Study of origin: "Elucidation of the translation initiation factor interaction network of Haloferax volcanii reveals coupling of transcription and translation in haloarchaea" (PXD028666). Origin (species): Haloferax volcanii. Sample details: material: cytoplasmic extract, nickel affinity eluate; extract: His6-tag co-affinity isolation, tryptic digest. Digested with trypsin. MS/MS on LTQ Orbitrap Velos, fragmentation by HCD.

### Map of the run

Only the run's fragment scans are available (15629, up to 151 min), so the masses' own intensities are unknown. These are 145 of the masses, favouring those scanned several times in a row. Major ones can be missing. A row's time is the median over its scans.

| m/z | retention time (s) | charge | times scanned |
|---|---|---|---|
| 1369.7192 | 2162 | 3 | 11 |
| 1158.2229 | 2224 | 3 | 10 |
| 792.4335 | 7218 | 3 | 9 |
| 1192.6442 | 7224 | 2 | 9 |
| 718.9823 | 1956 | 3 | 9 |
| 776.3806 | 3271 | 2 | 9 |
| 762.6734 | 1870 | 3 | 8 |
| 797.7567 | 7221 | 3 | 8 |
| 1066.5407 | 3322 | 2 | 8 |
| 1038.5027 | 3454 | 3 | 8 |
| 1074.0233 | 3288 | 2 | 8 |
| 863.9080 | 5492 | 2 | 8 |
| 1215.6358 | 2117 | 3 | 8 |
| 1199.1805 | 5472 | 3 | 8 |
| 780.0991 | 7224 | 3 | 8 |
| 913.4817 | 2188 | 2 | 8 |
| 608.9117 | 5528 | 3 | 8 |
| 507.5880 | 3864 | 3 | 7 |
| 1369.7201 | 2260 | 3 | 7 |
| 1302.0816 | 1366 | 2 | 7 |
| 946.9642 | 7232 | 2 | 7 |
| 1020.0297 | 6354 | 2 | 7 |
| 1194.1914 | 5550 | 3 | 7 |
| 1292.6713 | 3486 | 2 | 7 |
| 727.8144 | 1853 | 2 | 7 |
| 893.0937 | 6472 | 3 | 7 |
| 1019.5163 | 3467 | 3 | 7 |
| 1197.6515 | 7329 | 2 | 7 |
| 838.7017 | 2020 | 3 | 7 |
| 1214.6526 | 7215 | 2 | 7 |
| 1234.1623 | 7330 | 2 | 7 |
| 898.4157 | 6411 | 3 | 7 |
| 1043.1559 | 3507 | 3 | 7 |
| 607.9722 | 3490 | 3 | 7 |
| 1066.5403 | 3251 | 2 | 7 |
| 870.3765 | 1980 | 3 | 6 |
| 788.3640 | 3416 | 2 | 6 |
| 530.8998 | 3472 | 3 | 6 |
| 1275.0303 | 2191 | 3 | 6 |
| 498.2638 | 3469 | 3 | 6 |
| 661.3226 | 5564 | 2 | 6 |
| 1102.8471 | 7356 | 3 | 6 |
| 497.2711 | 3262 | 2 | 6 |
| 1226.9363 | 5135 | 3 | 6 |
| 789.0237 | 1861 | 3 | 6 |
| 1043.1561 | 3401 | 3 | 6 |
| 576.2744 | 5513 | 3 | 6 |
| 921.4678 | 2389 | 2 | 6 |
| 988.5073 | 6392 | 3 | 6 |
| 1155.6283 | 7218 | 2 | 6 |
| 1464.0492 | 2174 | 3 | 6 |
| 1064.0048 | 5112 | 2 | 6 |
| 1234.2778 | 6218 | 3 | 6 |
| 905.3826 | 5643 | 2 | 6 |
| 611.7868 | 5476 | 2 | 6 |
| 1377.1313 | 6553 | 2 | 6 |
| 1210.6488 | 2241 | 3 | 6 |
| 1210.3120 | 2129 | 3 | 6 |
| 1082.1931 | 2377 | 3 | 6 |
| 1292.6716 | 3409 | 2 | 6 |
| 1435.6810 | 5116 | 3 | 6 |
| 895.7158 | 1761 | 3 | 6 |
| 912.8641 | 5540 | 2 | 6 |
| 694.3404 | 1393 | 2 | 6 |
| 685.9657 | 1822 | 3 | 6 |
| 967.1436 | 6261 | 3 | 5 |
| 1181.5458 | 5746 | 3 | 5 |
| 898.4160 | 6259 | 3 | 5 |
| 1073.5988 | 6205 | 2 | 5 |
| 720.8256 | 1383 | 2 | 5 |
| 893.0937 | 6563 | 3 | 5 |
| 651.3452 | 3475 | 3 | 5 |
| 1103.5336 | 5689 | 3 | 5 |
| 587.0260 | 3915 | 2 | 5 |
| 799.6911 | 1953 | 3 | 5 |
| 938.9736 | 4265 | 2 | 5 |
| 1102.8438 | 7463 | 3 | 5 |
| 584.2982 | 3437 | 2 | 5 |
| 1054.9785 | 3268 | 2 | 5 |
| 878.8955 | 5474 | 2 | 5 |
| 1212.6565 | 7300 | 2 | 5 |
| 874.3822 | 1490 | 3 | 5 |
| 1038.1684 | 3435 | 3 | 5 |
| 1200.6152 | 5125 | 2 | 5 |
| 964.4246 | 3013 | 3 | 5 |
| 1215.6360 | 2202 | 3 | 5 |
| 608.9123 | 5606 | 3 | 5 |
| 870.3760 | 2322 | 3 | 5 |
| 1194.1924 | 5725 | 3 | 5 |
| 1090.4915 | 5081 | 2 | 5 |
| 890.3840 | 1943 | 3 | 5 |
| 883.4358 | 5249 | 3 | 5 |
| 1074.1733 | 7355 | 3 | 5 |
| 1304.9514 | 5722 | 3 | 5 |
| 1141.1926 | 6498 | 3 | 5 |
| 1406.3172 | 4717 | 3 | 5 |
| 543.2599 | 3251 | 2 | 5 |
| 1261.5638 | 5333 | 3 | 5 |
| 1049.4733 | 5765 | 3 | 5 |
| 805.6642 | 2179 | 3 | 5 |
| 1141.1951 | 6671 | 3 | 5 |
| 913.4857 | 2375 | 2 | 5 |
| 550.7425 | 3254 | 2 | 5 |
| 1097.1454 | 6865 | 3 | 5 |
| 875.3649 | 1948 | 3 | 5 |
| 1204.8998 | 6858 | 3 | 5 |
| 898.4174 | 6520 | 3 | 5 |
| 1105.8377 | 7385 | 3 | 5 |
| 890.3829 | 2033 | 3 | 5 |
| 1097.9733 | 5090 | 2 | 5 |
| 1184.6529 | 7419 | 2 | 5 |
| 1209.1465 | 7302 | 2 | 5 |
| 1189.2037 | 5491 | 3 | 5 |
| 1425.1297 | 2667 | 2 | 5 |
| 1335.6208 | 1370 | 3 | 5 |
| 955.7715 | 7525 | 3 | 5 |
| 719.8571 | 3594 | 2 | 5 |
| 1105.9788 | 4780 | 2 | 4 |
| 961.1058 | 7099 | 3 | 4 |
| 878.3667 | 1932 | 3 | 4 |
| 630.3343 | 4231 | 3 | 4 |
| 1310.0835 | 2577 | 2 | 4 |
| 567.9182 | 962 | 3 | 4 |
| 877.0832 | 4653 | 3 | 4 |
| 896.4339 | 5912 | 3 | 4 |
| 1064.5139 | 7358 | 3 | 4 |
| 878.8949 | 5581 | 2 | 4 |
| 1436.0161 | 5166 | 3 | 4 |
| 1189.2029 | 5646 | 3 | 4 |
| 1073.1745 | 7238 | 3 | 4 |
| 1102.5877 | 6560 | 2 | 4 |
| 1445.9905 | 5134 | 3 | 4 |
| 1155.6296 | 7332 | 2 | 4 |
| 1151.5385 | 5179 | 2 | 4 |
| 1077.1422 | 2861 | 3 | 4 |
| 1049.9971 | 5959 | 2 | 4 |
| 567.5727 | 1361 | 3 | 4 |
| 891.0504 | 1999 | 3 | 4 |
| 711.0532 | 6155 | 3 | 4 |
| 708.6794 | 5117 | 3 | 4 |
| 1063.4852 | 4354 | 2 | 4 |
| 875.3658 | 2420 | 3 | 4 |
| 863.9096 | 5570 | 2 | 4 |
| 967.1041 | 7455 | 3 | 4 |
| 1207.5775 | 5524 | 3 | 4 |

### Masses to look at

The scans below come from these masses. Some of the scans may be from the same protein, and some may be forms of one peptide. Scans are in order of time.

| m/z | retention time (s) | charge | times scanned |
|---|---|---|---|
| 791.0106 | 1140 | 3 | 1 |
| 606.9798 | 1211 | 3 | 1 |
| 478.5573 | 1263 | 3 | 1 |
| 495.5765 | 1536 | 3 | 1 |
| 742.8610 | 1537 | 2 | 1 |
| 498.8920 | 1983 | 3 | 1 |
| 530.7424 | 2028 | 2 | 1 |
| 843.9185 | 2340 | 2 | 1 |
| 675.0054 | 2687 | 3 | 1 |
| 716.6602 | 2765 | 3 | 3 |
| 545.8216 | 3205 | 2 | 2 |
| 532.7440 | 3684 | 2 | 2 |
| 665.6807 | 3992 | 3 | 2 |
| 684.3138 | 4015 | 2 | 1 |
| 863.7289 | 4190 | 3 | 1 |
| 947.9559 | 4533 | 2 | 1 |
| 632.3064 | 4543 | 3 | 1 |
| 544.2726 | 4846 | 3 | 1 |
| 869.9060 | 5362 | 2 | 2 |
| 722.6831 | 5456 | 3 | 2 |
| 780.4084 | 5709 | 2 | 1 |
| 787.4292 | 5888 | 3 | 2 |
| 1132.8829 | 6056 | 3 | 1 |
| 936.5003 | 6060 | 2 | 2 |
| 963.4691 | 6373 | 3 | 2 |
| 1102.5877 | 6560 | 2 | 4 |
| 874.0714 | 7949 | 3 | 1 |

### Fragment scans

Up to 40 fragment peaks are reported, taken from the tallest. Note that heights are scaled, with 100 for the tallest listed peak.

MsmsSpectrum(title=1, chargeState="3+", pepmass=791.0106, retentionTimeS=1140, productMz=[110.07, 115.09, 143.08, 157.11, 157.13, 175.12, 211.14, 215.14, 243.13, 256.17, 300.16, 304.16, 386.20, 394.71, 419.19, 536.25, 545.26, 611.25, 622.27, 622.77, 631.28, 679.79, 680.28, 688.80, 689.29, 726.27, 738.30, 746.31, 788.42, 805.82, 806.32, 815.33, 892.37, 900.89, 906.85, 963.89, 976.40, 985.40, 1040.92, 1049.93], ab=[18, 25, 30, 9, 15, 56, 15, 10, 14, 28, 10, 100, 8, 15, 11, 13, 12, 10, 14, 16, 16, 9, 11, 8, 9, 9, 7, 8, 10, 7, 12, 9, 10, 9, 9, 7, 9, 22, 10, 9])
Peptide: AALEGETAHDDGDEGDRGRDER [0.99]
Fragment ions:
* 175.12 = y1
* 304.16 = y2
* 419.19 = y3
* 788.42 = y6
* 394.71 = y6++
* 545.26 = y9++
* 631.28 = y11++
* 688.80 = y12++
* 746.31 = y13++
* 900.89 = y16++
* 143.08 = b2
* 256.17 = b3
* 157.11 = y1-H2O
* 386.20 = y6-NH3++
* 536.25 = y9-H2O++
* 622.27 = y11-H2O++
* 622.77 = y11-NH3++
* 679.79 = y12-H2O++
* 680.28 = y12-NH3++
* 805.82 = y14-H2O++
* 806.32 = y14-NH3++
* 892.37 = y16-NH3++
* 985.40 = y18-NH3++
* 1049.93 = y19-NH3++
* 115.09 = a2
* 215.14 = internal LE-CO
* 243.13 = internal LE
* 300.16 = internal LEG
* 110.07 = imm(H)
* 689.29 = y12++ isotope

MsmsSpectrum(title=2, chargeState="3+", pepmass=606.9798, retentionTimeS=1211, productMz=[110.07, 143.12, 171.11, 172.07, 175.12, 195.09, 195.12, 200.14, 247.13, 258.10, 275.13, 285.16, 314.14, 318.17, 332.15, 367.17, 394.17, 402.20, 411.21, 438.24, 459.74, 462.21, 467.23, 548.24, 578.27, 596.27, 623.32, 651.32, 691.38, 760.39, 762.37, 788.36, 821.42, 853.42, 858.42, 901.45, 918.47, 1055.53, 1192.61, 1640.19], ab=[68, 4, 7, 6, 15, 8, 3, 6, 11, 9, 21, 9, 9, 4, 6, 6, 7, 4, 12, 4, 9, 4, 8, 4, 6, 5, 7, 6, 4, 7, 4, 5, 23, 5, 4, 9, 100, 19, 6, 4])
Peptide: IGNLTQHHPPKEYER [0.99]
Fragment ions:
* 175.12 = y1
* 467.23 = y3
* 596.27 = y4
* 821.42 = y6
* 411.21 = y6++
* 918.47 = y7
* 459.74 = y7++
* 1055.53 = y8
* 853.42 = y14++
* 171.11 = b2
* 285.16 = b3
* 143.12 = a2
* 172.07 = internal GN
* 247.13 = internal HH-CO
* 275.13 = internal HH
* 367.17 = internal TQH
* 110.07 = imm(H)

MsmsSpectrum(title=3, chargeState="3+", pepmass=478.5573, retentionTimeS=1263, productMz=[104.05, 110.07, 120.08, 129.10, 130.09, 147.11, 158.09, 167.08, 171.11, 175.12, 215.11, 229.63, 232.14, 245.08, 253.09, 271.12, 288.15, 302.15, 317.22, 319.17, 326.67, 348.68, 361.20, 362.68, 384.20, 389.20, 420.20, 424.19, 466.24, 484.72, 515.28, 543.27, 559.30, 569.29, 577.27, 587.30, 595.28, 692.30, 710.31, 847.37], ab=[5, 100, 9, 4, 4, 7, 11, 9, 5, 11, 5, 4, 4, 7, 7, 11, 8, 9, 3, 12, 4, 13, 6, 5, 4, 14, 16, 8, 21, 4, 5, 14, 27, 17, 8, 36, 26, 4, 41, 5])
Peptide: MRTPTHDEFSGR [0.99]
Fragment ions:
* 175.12 = y1
* 232.14 = y2
* 319.17 = y3
* 466.24 = y4
* 595.28 = y5
* 710.31 = y6
* 847.37 = y7
* 424.19 = y7++
* 288.15 = b2
* 389.20 = b3
* 587.30 = b5
* 362.68 = b6++
* 420.20 = b7++
* 484.72 = b8++
* 158.09 = y1-NH3
* 215.11 = y2-NH3
* 302.15 = y3-NH3
* 577.27 = y5-H2O
* 692.30 = y6-H2O
* 271.12 = b2-NH3
* 569.29 = b5-H2O
* 361.20 = a3
* 559.30 = a5
* 245.08 = internal DE
* 253.09 = internal HD
* 104.05 = imm(M)
* 110.07 = imm(H)
* 120.08 = imm(F)

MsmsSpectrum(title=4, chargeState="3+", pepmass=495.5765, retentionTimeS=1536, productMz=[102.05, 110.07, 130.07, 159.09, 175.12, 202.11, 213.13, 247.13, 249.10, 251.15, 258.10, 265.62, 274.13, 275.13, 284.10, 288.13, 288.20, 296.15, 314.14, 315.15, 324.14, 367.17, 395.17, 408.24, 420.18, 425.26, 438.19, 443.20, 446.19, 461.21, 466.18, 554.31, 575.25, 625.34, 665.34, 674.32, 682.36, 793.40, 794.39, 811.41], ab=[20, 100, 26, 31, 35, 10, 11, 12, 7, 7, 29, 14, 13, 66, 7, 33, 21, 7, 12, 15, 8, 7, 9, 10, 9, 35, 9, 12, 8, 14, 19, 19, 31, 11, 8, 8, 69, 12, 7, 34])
Peptide: HHWNVEGAEHLR [0.99]
Fragment ions:
* 175.12 = y1
* 288.20 = y2
* 425.26 = y3
* 213.13 = y3++
* 554.31 = y4
* 625.34 = y5
* 682.36 = y6
* 811.41 = y7
* 275.13 = b2
* 461.21 = b3
* 575.25 = b4
* 288.13 = b4++
* 674.32 = b5
* 408.24 = y3-NH3
* 665.34 = y6-NH3
* 793.40 = y7-H2O
* 794.39 = y7-NH3
* 443.20 = b3-H2O
* 247.13 = a2
* 251.15 = internal HL
* 296.15 = internal HW-CO
* 324.14 = internal HW
* 395.17 = internal GAEH
* 438.19 = internal HWN
* 102.05 = imm(E)
* 110.07 = imm(H)
* 159.09 = imm(W)

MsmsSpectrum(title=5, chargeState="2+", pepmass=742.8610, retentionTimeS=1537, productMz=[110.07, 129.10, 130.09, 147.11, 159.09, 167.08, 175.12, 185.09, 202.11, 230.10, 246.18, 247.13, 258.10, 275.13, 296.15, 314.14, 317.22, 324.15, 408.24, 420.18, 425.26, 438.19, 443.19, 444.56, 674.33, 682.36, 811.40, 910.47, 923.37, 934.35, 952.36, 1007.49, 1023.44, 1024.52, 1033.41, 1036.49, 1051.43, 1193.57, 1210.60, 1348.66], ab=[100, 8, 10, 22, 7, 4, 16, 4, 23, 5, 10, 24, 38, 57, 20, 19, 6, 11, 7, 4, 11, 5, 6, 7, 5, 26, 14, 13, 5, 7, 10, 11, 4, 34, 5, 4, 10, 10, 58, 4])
The same neutral mass as scan 4, in a different charge state and at about the same time. The peaks in common include that scan's b2, y1, y3, y6 and y7.
Peptide: HHWNVEGAEHLR [0.99]
Fragment ions:
* 175.12 = y1
* 425.26 = y3
* 682.36 = y6
* 811.40 = y7
* 910.47 = y8
* 1024.52 = y9
* 1210.60 = y10
* 674.33 = y11++
* 275.13 = b2
* 408.24 = y3-NH3
* 1007.49 = y9-NH3
* 1193.57 = y10-NH3
* 443.19 = b3-H2O
* 247.13 = a2
* 296.15 = internal HW-CO
* 324.15 = internal HW
* 438.19 = internal HWN
* 110.07 = imm(H)
* 159.09 = imm(W)

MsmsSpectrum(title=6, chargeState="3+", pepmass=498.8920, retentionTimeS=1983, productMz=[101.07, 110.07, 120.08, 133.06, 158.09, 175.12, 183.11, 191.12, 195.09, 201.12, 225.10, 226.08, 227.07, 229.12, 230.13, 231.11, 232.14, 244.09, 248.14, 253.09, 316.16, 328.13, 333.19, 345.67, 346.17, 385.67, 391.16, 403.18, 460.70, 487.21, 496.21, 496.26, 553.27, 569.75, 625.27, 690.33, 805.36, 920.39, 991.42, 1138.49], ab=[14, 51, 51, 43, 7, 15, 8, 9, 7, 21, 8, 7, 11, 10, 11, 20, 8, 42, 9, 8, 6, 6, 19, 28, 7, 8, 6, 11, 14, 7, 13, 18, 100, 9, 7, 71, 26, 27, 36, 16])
Peptide: IDQFADDHGYTGR [0.99]
Fragment ions:
* 175.12 = y1
* 232.14 = y2
* 333.19 = y3
* 553.27 = y5
* 690.33 = y6
* 345.67 = y6++
* 805.36 = y7
* 403.18 = y7++
* 920.39 = y8
* 460.70 = y8++
* 991.42 = y9
* 496.21 = y9++
* 1138.49 = y10
* 569.75 = y10++
* 229.12 = b2
* 158.09 = y1-NH3
* 316.16 = y3-NH3
* 487.21 = y9-H2O++
* 625.27 = y11-NH3++
* 201.12 = a2
* 195.09 = internal HG
* 225.10 = internal DH-CO
* 244.09 = internal DQ
* 253.09 = internal DH
* 391.16 = internal DQF
* 101.07 = imm(Q)
* 110.07 = imm(H)
* 120.08 = imm(F)

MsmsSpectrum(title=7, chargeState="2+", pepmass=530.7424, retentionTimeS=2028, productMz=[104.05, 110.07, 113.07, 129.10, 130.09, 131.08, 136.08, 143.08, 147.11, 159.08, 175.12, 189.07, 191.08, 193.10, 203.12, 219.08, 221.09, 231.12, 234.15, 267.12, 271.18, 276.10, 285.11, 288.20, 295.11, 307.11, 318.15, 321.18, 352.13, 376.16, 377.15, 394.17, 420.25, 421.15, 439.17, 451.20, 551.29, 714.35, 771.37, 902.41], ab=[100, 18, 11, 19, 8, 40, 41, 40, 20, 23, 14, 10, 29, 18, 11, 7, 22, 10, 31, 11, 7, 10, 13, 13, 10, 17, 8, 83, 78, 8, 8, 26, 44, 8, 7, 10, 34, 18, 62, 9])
Peptide: ASMGYMVSSK [0.99]
Fragment ions:
* 147.11 = y1
* 234.15 = y2
* 321.18 = y3
* 420.25 = y4
* 551.29 = y5
* 714.35 = y6
* 771.37 = y7
* 902.41 = y8
* 159.08 = b2
* 129.10 = y1-H2O
* 130.09 = y1-NH3
* 131.08 = a2
* 189.07 = internal MG
* 191.08 = internal SM-CO
* 193.10 = internal GY-CO
* 203.12 = internal MV-CO
* 219.08 = internal SM
* 221.09 = internal GY
* 231.12 = internal MV
* 267.12 = internal YM-CO
* 276.10 = internal SMG
* 295.11 = internal YM
* 318.15 = internal MVS
* 352.13 = internal MGY
* 439.17 = internal SMGY
* 451.20 = internal GYMV
* 104.05 = imm(M)
* 136.08 = imm(Y)

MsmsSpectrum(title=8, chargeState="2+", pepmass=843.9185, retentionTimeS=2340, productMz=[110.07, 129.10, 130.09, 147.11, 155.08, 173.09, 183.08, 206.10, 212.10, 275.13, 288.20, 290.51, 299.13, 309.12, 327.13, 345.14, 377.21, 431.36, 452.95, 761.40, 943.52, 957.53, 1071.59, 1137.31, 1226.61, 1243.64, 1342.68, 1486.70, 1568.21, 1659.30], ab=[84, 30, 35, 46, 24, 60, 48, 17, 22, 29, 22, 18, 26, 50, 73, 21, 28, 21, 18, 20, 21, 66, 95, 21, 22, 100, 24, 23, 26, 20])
Peptide: EAGSVGDNPVRLDTEK [0.90]
Fragment ions:
* 147.11 = y1
* 377.21 = y3
* 761.40 = y6
* 957.53 = y8
* 1071.59 = y9
* 1243.64 = y11
* 1342.68 = y12
* 345.14 = b4
* 129.10 = y1-H2O
* 130.09 = y1-NH3
* 1226.61 = y11-NH3
* 183.08 = b2-H2O
* 327.13 = b4-H2O
* 173.09 = a2
* 212.10 = internal NP

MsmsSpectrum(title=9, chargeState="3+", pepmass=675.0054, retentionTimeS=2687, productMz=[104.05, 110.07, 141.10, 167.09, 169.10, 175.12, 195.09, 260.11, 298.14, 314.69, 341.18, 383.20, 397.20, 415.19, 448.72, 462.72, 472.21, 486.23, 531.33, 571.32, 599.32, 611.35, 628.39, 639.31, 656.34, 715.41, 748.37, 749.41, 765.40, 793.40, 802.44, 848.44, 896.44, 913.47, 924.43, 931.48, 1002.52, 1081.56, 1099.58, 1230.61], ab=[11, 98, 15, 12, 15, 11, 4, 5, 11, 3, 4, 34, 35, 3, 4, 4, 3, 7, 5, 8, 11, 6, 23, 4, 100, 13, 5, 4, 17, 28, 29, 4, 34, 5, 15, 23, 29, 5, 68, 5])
Peptide: REEAIGHMPAESSPGVSIR [0.99]
Fragment ions:
* 175.12 = y1
* 531.33 = y5
* 314.69 = y6++
* 715.41 = y7
* 802.44 = y8
* 931.48 = y9
* 1002.52 = y10
* 1099.58 = y11
* 1230.61 = y12
* 415.19 = b3
* 486.23 = b4
* 599.32 = b5
* 656.34 = b6
* 793.40 = b7
* 397.20 = b7++
* 924.43 = b8
* 462.72 = b8++
* 611.35 = y6-NH3
* 913.47 = y9-H2O
* 1081.56 = y11-H2O
* 639.31 = b6-NH3
* 571.32 = a5
* 765.40 = a7
* 896.44 = a8
* 141.10 = internal PA-CO
* 167.09 = internal GH-CO
* 169.10 = internal PA
* 195.09 = internal GH
* 298.14 = internal PAE
* 341.18 = internal SPGV
* 472.21 = internal PAESS
* 104.05 = imm(M)
* 110.07 = imm(H)

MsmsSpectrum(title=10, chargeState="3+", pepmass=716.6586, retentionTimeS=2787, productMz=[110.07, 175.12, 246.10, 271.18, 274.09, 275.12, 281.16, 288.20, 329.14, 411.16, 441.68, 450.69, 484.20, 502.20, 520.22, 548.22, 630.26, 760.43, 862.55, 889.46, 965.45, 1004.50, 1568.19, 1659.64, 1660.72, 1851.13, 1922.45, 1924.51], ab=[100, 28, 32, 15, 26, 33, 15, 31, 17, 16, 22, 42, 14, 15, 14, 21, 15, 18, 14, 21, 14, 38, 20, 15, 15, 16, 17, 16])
Peptide: not identified

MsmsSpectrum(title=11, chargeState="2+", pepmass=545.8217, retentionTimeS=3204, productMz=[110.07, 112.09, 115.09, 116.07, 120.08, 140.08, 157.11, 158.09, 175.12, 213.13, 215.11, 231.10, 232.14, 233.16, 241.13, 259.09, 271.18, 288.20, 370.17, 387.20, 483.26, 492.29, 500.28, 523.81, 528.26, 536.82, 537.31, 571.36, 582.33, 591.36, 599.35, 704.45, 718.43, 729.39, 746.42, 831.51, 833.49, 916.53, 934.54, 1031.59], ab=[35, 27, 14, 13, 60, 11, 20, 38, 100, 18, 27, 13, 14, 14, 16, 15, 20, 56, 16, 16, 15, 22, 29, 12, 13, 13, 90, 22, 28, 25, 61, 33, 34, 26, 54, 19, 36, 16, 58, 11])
Peptide: RTELVFIGR [0.99]
Fragment ions:
* 175.12 = y1
* 232.14 = y2
* 492.29 = y4
* 591.36 = y5
* 704.45 = y6
* 833.49 = y7
* 934.54 = y8
* 387.20 = b3
* 500.28 = b4
* 599.35 = b5
* 746.42 = b6
* 916.53 = b8
* 157.11 = y1-H2O
* 158.09 = y1-NH3
* 215.11 = y2-NH3
* 241.13 = b2-NH3
* 370.17 = b3-NH3
* 483.26 = b4-NH3
* 582.33 = b5-NH3
* 729.39 = b6-NH3
* 571.36 = a5
* 718.43 = a6
* 536.82 = prec-H2O++
* 537.31 = prec-NH3++
* 231.10 = internal TE
* 112.09 = imm(R-NH3)
* 120.08 = imm(F)

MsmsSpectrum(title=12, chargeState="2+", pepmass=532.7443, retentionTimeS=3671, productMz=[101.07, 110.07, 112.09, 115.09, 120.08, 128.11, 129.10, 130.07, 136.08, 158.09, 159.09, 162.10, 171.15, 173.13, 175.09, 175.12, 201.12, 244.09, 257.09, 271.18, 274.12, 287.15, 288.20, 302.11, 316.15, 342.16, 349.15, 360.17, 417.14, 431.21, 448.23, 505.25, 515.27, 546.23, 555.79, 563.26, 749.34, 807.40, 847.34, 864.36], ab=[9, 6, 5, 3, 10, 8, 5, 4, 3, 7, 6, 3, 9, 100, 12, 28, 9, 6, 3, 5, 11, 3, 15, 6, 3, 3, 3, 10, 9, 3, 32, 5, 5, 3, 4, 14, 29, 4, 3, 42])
Peptide: TVDTEQESR [0.35]; or none of these [0.65]
Fragment ions:
* 175.12 = y1
* 749.34 = y6
* 864.36 = y7
* 201.12 = b2
* 316.15 = b3
* 546.23 = b5
* 158.09 = y1-NH3
* 847.34 = y7-NH3
* 173.13 = a2
* 101.07 = imm(Q)
* 112.09 = imm(R-NH3)

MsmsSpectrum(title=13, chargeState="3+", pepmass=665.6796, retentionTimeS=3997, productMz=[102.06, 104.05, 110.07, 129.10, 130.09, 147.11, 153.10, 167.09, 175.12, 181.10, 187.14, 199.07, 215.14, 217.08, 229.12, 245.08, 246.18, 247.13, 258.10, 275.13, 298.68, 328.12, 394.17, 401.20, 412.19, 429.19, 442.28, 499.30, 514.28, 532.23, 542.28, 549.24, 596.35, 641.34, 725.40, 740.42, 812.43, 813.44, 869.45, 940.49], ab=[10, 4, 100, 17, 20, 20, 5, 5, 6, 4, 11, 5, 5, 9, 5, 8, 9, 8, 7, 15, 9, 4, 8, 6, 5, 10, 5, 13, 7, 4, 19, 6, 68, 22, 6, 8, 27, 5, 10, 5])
Peptide: SFGHLVVEASGVSEPGPVAR [0.99]
Fragment ions:
* 175.12 = y1
* 442.28 = y4
* 499.30 = y5
* 596.35 = y6
* 298.68 = y6++
* 725.40 = y7
* 812.43 = y8
* 429.19 = b4
* 542.28 = b5
* 641.34 = b6
* 740.42 = b7
* 869.45 = b8
* 940.49 = b9
* 401.20 = a4
* 514.28 = a5
* 199.07 = internal SE-H2O
* 217.08 = internal SE
* 229.12 = internal VE
* 102.06 = imm(E)
* 110.07 = imm(H)

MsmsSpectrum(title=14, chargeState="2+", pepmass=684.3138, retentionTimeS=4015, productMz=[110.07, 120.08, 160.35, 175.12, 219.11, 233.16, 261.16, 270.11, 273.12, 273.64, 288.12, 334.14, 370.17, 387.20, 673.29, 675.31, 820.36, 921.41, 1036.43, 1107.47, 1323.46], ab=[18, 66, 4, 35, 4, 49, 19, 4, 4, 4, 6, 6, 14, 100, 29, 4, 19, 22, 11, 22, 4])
Peptide: LFADTFGGGDPDR [0.99]
Fragment ions:
* 175.12 = y1
* 387.20 = y3
* 673.29 = y7
* 820.36 = y8
* 921.41 = y9
* 1036.43 = y10
* 1107.47 = y11
* 261.16 = b2
* 273.12 = y2-NH3
* 370.17 = y3-NH3
* 233.16 = a2
* 675.31 = prec-H2O++
* 219.11 = internal FA
* 270.11 = internal GDP
* 288.12 = internal ADT
* 334.14 = internal FAD
* 120.08 = imm(F)

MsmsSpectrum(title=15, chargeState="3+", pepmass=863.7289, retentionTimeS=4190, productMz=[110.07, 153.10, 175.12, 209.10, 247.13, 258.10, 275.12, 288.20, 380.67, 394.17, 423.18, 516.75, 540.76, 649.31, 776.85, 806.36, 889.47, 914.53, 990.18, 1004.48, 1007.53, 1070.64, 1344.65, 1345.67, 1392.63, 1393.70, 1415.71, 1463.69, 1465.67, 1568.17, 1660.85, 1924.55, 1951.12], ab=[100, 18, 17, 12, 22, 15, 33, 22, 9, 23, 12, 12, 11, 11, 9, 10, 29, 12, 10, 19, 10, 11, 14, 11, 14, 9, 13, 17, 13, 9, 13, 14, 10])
Peptide: no confident match

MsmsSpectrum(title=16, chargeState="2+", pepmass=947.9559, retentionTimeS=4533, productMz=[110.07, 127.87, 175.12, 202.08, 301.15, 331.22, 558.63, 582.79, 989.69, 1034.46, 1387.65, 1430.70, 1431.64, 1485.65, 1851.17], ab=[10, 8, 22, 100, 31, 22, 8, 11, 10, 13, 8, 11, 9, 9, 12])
Peptide: SNVFGPELGEFSNADRR [0.90]
Fragment ions:
* 175.12 = y1
* 331.22 = y2
* 582.79 = y10++
* 202.08 = b2
* 301.15 = b3
* 1034.46 = y9-NH3

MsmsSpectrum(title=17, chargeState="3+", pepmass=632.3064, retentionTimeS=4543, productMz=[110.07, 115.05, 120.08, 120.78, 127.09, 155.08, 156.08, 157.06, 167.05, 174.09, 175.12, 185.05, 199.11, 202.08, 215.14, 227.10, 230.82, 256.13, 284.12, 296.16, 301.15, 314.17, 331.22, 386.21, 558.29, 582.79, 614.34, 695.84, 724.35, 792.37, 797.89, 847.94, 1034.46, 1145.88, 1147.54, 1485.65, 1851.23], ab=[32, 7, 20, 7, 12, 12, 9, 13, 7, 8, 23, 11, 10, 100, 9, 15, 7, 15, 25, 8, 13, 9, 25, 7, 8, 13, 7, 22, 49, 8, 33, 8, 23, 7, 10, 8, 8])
The same neutral mass as scan 16, at another charge and at about the same time. The peaks in common include scan 16's b2, b3, y1, y2 and y10++.
Peptide: SNVFGPELGEFSNADRR [0.90]
Fragment ions:
* 175.12 = y1
* 331.22 = y2
* 582.79 = y10++
* 695.84 = y12++
* 724.35 = y13++
* 797.89 = y14++
* 202.08 = b2
* 301.15 = b3
* 1034.46 = y9-NH3
* 185.05 = b2-NH3
* 284.12 = b3-NH3
* 174.09 = a2
* 127.09 = internal GP-CO
* 155.08 = internal GP
* 199.11 = internal PE-CO
* 227.10 = internal PE
* 120.08 = imm(F)

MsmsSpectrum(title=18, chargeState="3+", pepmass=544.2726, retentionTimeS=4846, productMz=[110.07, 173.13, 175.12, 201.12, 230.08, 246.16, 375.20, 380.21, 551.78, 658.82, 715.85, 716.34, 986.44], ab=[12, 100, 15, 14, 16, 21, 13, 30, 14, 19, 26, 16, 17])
Peptide: SLDNVVEDIRDEAR [0.90]
Fragment ions:
* 175.12 = y1
* 246.16 = y2
* 375.20 = y3
* 380.21 = y6++
* 551.78 = y9++
* 715.85 = y12++
* 201.12 = b2
* 986.44 = y8-NH3
* 173.13 = a2
* 230.08 = internal DN

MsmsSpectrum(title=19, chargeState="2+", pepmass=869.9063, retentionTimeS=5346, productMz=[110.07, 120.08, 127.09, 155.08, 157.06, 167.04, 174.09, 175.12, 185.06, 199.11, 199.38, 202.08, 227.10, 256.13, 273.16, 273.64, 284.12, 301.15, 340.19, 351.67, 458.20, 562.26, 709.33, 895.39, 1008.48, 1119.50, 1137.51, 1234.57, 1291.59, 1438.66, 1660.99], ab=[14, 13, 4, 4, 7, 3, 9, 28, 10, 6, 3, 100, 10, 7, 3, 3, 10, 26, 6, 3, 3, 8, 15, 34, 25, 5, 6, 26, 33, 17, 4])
Against scan 16, the neutral mass is about 156.10 Da lighter. The peaks in common include that scan's b2, b3 and y1.
Peptide: SNVFGPELGEFSNADR [0.99]
Fragment ions:
* 175.12 = y1
* 562.26 = y5
* 709.33 = y6
* 895.39 = y8
* 1008.48 = y9
* 1137.51 = y10
* 1234.57 = y11
* 1291.59 = y12
* 1438.66 = y13
* 202.08 = b2
* 301.15 = b3
* 458.20 = y4-NH3
* 1119.50 = y10-H2O
* 185.06 = b2-NH3
* 284.12 = b3-NH3
* 174.09 = a2
* 273.16 = a3
* 127.09 = internal GP-CO
* 155.08 = internal GP
* 199.11 = internal PE-CO
* 227.10 = internal PE
* 340.19 = internal PEL
* 120.08 = imm(F)

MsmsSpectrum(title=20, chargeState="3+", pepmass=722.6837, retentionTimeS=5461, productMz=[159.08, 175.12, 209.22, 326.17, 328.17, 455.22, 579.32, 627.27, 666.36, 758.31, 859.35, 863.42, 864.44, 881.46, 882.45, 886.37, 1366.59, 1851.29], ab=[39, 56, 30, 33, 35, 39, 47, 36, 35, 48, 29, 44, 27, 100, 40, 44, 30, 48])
Peptide: MPVEEGDTVVDLGTGSGYALR [0.90]
Fragment ions:
* 175.12 = y1
* 579.32 = y5
* 666.36 = y6
* 881.46 = y9
* 328.17 = b3
* 758.31 = b7
* 859.35 = b8
* 863.42 = y9-H2O
* 864.44 = y9-NH3
* 159.08 = internal GT
* 326.17 = internal PVE
* 455.22 = internal PVEE

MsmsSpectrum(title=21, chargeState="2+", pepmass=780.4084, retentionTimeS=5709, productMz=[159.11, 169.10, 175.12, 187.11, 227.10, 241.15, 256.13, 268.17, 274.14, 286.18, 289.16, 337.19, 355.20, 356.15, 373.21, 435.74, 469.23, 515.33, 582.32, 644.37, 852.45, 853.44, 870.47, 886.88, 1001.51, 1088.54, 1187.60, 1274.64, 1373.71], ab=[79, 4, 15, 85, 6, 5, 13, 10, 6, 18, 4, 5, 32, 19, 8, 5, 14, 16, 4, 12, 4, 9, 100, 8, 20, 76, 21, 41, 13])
Peptide: SVVSVSMPEELLNR [0.99]
Fragment ions:
* 175.12 = y1
* 289.16 = y2
* 515.33 = y4
* 644.37 = y5
* 870.47 = y7
* 435.74 = y7++
* 1001.51 = y8
* 1088.54 = y9
* 1187.60 = y10
* 1274.64 = y11
* 1373.71 = y12
* 187.11 = b2
* 286.18 = b3
* 373.21 = b4
* 852.45 = y7-H2O
* 853.44 = y7-NH3
* 169.10 = b2-H2O
* 268.17 = b3-H2O
* 355.20 = b4-H2O
* 159.11 = a2
* 227.10 = internal PE
* 256.13 = internal SVS-H2O
* 274.14 = internal SVS
* 356.15 = internal PEE
* 469.23 = internal PEEL

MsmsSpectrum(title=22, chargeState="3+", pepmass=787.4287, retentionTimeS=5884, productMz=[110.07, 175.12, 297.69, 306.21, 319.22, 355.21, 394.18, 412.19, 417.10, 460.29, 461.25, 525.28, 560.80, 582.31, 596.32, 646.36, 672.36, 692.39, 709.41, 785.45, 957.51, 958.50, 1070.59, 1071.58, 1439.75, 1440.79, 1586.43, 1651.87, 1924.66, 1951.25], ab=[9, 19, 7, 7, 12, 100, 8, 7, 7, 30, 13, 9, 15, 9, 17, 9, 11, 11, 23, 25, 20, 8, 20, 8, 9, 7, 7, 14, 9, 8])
Peptide: RRAPLDPDGAAAVLGDLPDSVVR [0.99]
Fragment ions:
* 175.12 = y1
* 460.29 = y4
* 672.36 = y6
* 785.45 = y7
* 957.51 = y9
* 1070.59 = y10
* 1651.87 = y17
* 297.69 = b5++
* 709.41 = b6
* 355.21 = b6++
* 461.25 = b8++
* 525.28 = b10++
* 560.80 = b11++
* 596.32 = b12++
* 692.39 = b6-NH3

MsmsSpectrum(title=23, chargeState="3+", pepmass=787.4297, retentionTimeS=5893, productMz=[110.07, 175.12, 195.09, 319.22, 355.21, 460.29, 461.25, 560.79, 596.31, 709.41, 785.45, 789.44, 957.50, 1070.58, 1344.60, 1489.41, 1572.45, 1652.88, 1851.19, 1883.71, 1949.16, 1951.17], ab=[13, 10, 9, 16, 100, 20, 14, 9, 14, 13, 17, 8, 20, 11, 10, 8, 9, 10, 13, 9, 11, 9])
Same precursor as scan 22 and at about the same time. Recurring here: scan 22's b8++, b11++, b12++, y1, y4, y7, y9 and y10.
Peptide: RRAPLDPDGAAAVLGDLPDSVVR [0.90]
Fragment ions:
* 175.12 = y1
* 460.29 = y4
* 785.45 = y7
* 957.50 = y9
* 1070.58 = y10
* 709.41 = b6
* 355.21 = b6++
* 461.25 = b8++
* 560.79 = b11++
* 596.31 = b12++
* 789.44 = b7-NH3

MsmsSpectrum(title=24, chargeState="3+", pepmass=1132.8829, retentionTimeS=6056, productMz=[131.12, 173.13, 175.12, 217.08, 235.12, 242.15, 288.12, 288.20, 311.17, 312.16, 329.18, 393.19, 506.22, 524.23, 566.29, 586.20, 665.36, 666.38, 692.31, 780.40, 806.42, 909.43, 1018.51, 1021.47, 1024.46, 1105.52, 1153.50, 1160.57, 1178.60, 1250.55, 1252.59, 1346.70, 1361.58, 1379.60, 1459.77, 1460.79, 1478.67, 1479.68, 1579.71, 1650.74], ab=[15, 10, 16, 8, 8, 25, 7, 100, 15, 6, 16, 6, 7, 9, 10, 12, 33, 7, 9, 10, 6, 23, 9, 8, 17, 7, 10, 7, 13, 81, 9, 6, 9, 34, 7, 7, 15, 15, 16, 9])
Peptide: LQSIGGVPHASMPALSEAATVEPEDEDVYDIR [0.99]
Fragment ions:
* 175.12 = y1
* 288.20 = y2
* 566.29 = y4
* 665.36 = y5
* 780.40 = y6
* 909.43 = y7
* 1024.46 = y8
* 1153.50 = y9
* 1250.55 = y10
* 1379.60 = y11
* 1478.67 = y12
* 1579.71 = y13
* 1650.74 = y14
* 242.15 = b2
* 329.18 = b3
* 1178.60 = b12
* 1346.70 = b14
* 1459.77 = b15
* 1361.58 = y11-H2O
* 311.17 = b3-H2O
* 312.16 = b3-NH3
* 1160.57 = b12-H2O
* 217.08 = internal SE
* 235.12 = internal PH
* 288.12 = internal SEA
* 524.23 = internal PHASM
* 586.20 = internal PEDED
* 1479.68 = y12 isotope

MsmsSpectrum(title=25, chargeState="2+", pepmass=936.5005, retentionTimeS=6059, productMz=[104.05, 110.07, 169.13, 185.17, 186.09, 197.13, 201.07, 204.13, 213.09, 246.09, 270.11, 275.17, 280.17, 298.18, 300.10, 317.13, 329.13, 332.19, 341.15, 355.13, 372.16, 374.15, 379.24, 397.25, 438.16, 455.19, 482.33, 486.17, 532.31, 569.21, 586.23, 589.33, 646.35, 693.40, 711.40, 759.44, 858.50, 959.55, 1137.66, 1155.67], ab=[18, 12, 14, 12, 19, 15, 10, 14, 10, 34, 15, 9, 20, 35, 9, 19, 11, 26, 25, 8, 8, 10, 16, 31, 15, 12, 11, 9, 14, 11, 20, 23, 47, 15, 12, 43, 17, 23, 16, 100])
Peptide: MNAGETIPVTVLGGSLGAGK [0.99]
Fragment ions:
* 204.13 = y2
* 275.17 = y3
* 332.19 = y4
* 532.31 = y6
* 589.33 = y7
* 646.35 = y8
* 759.44 = y9
* 858.50 = y10
* 959.55 = y11
* 1155.67 = y13
* 246.09 = b2
* 317.13 = b3
* 374.15 = b4
* 1137.66 = y13-H2O
* 300.10 = b3-NH3
* 486.17 = b5-NH3
* 586.23 = b6-H2O
* 169.13 = internal PV-CO
* 186.09 = internal NA
* 197.13 = internal PV
* 280.17 = internal PVT-H2O
* 298.18 = internal PVT
* 397.25 = internal PVTV
* 104.05 = imm(M)

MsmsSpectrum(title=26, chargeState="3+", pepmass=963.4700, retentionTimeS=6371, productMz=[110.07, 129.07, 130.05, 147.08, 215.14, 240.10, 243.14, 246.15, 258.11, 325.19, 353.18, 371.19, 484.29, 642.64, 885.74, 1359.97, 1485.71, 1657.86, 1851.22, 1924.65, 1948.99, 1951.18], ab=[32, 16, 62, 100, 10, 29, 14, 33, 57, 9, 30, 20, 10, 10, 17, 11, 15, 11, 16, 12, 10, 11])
Peptide: EQLIEIEEHAHVIDHYLEDDTLVQ [0.60]; or none of these [0.40]
Fragment ions:
* 147.08 = y1
* 246.15 = y2
* 258.11 = b2
* 371.19 = b3
* 129.07 = y1-H2O
* 130.05 = y1-NH3
* 240.10 = b2-H2O
* 353.18 = b3-H2O
* 215.14 = internal TL
* 243.14 = internal IE
* 110.07 = imm(H)

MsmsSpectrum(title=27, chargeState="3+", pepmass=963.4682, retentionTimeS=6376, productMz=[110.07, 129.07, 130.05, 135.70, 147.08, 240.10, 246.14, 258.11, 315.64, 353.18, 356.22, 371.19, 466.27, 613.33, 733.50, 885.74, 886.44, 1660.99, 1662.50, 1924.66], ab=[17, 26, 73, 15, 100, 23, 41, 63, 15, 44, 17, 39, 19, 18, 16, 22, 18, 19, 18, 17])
Peptide: EQLIEIEEHAHVIDHYLEDDTLVQ [0.60]; or none of these [0.40]
Fragment ions:
* 147.08 = y1
* 246.14 = y2
* 258.11 = b2
* 371.19 = b3
* 129.07 = y1-H2O
* 130.05 = y1-NH3
* 240.10 = b2-H2O
* 353.18 = b3-H2O
* 356.22 = internal LIE
* 110.07 = imm(H)

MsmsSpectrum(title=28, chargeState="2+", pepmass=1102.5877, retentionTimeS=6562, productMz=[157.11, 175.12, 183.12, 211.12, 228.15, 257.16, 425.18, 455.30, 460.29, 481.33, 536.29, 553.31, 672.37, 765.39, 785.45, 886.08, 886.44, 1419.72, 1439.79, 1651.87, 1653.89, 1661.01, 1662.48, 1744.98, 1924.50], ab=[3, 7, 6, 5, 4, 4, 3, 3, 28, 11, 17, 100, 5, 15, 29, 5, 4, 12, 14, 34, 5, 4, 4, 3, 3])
Relative to scan 22, the neutral mass is about 156.10 Da lighter. The peaks in common include scan 22's y1, y4, y6, y7 and y17. Moved by the same mass: that scan's b6 to 553.31 (b5 here).
Peptide: RAPLDPDGAAAVLGDLPDSVVR [0.90]
Fragment ions:
* 175.12 = y1
* 460.29 = y4
* 672.37 = y6
* 785.45 = y7
* 1439.79 = y15
* 1651.87 = y17
* 228.15 = b2
* 553.31 = b5
* 765.39 = b7
* 1419.72 = b15
* 257.16 = y2-NH3
* 211.12 = b2-NH3
* 536.29 = b5-NH3

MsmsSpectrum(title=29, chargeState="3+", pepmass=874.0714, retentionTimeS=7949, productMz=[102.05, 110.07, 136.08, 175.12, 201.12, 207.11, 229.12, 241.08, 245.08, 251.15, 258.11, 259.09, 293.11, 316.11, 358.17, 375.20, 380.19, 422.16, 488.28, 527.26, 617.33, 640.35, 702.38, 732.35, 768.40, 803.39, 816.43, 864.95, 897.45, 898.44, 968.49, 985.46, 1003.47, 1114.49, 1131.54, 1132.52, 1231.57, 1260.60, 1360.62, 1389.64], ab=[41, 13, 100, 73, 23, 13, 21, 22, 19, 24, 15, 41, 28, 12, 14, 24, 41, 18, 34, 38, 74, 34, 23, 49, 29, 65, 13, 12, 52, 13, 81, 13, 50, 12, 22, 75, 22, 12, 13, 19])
Peptide: IHEFLQEAYEEVEEAADEIAER [0.99]
Fragment ions:
* 175.12 = y1
* 375.20 = y3
* 488.28 = y4
* 617.33 = y5
* 732.35 = y6
* 803.39 = y7
* 1003.47 = y9
* 1132.52 = y10
* 1231.57 = y11
* 1360.62 = y12
* 251.15 = b2
* 380.19 = b3
* 527.26 = b4
* 640.35 = b5
* 768.40 = b6
* 897.45 = b7
* 968.49 = b8
* 1131.54 = b9
* 1260.60 = b10
* 1389.64 = b11
* 985.46 = y9-H2O
* 1114.49 = y10-H2O
* 201.12 = internal EV-CO
* 229.12 = internal EV
* 241.08 = internal EE-H2O
* 245.08 = internal DE
* 258.11 = internal QE
* 259.09 = internal EE
* 293.11 = internal YE
* 316.11 = internal ADE
* 422.16 = internal YEE
* 102.05 = imm(E)
* 110.07 = imm(H)
* 136.08 = imm(Y)

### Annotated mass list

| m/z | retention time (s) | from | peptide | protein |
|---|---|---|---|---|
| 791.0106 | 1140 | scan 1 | AALEGETAHDDGDEGDRGRDER | GTP-binding protein (A0A8T5CPA8) |
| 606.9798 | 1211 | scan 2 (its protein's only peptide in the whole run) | IGNLTQHHPPKEYER | azf (rests on one peptide) |
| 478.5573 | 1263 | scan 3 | MRTPTHDEFSGR | psmB |
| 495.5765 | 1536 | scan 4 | HHWNVEGAEHLR | DNA starvation/stationary phase protection protein (A0A6C0UPM3) |
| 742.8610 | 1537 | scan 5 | HHWNVEGAEHLR | DNA starvation/stationary phase protection protein (A0A6C0UPM3) |
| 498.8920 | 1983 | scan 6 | IDQFADDHGYTGR | nikR |
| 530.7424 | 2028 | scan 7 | ASMGYMVSSK | psmB |
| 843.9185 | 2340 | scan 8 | EAGSVGDNPVRLDTEK | DNA starvation/stationary phase protection protein (A0A6C0UPM3) |
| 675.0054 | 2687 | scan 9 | REEAIGHMPAESSPGVSIR | trmY |
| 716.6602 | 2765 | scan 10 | unknown | - |
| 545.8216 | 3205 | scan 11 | RTELVFIGR | GTP-binding protein (A0A8T5CPA8) |
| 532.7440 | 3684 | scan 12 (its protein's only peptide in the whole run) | TVDTEQESR (only a guess) | Uncharacterized protein (A0A8T5CDL7), if the peptide is right (rests on one peptide) |
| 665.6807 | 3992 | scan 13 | SFGHLVVEASGVSEPGPVAR | GTP-binding protein (A0A8T5CPA8) |
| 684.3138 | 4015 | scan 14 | LFADTFGGGDPDR | GTP-binding protein (A0A8T5CPA8) |
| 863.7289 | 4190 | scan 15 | unknown | - |
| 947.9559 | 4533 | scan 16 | SNVFGPELGEFSNADRR | psmB |
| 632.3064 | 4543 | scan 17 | SNVFGPELGEFSNADRR | psmB |
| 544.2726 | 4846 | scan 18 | SLDNVVEDIRDEAR | atpE |
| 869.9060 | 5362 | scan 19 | SNVFGPELGEFSNADR | psmB |
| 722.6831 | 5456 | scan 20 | MPVEEGDTVVDLGTGSGYALR | Class I SAM-dependent methyltransferase (A0A8T5C9S0) |
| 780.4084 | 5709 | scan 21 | SVVSVSMPEELLNR | nikR |
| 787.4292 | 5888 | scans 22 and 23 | RRAPLDPDGAAAVLGDLPDSVVR | GTP-binding protein (A0A8T5CPA8) |
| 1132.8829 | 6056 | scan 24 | LQSIGGVPHASMPALSEAATVEPEDEDVYDIR | DNA starvation/stationary phase protection protein (A0A6C0UPM3) |
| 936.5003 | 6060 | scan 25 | MNAGETIPVTVLGGSLGAGK | GTP-binding protein (A0A8T5CPA8) |
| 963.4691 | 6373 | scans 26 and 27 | EQLIEIEEHAHVIDHYLEDDTLVQ (uncertain) | DNA starvation/stationary phase protection protein (A0A6C0UPM3), if the peptide is right |
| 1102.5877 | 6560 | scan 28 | RAPLDPDGAAAVLGDLPDSVVR | GTP-binding protein (A0A8T5CPA8) |
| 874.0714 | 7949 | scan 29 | IHEFLQEAYEEVEEAADEIAER | DNA starvation/stationary phase protection protein (A0A6C0UPM3) |

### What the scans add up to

- Scans 1, 11, 13, 14, 22, 23, 25 and 28: 7 peptides of GTP-binding protein (JK351_06720, A0A8T5CPA8). These scans cover residues 1-20, 93-112, 136-148, 232-253, 292-314 and 375-383 of its 441 residues.
- Scans 3, 7, 16, 17 and 19: 4 peptides of Proteasome subunit beta (psmB, D4GYZ1). These scans cover residues 1-12, 21-37 and 69-78 of its 243 residues.
- Scans 4, 5, 8, 24 and 29: 4 peptides of DNA starvation/stationary phase protection protein (FQA18_13125, A0A6C0UPM3). These scans cover residues 10-25 and 50-115 of its 176 residues. Scans 26 and 27 may belong here too.
- Scans 6 and 21: 2 peptides of Putative nickel-responsive regulator (nikR, A0A558G1C1). These scans cover residues 2-28 of its 142 residues.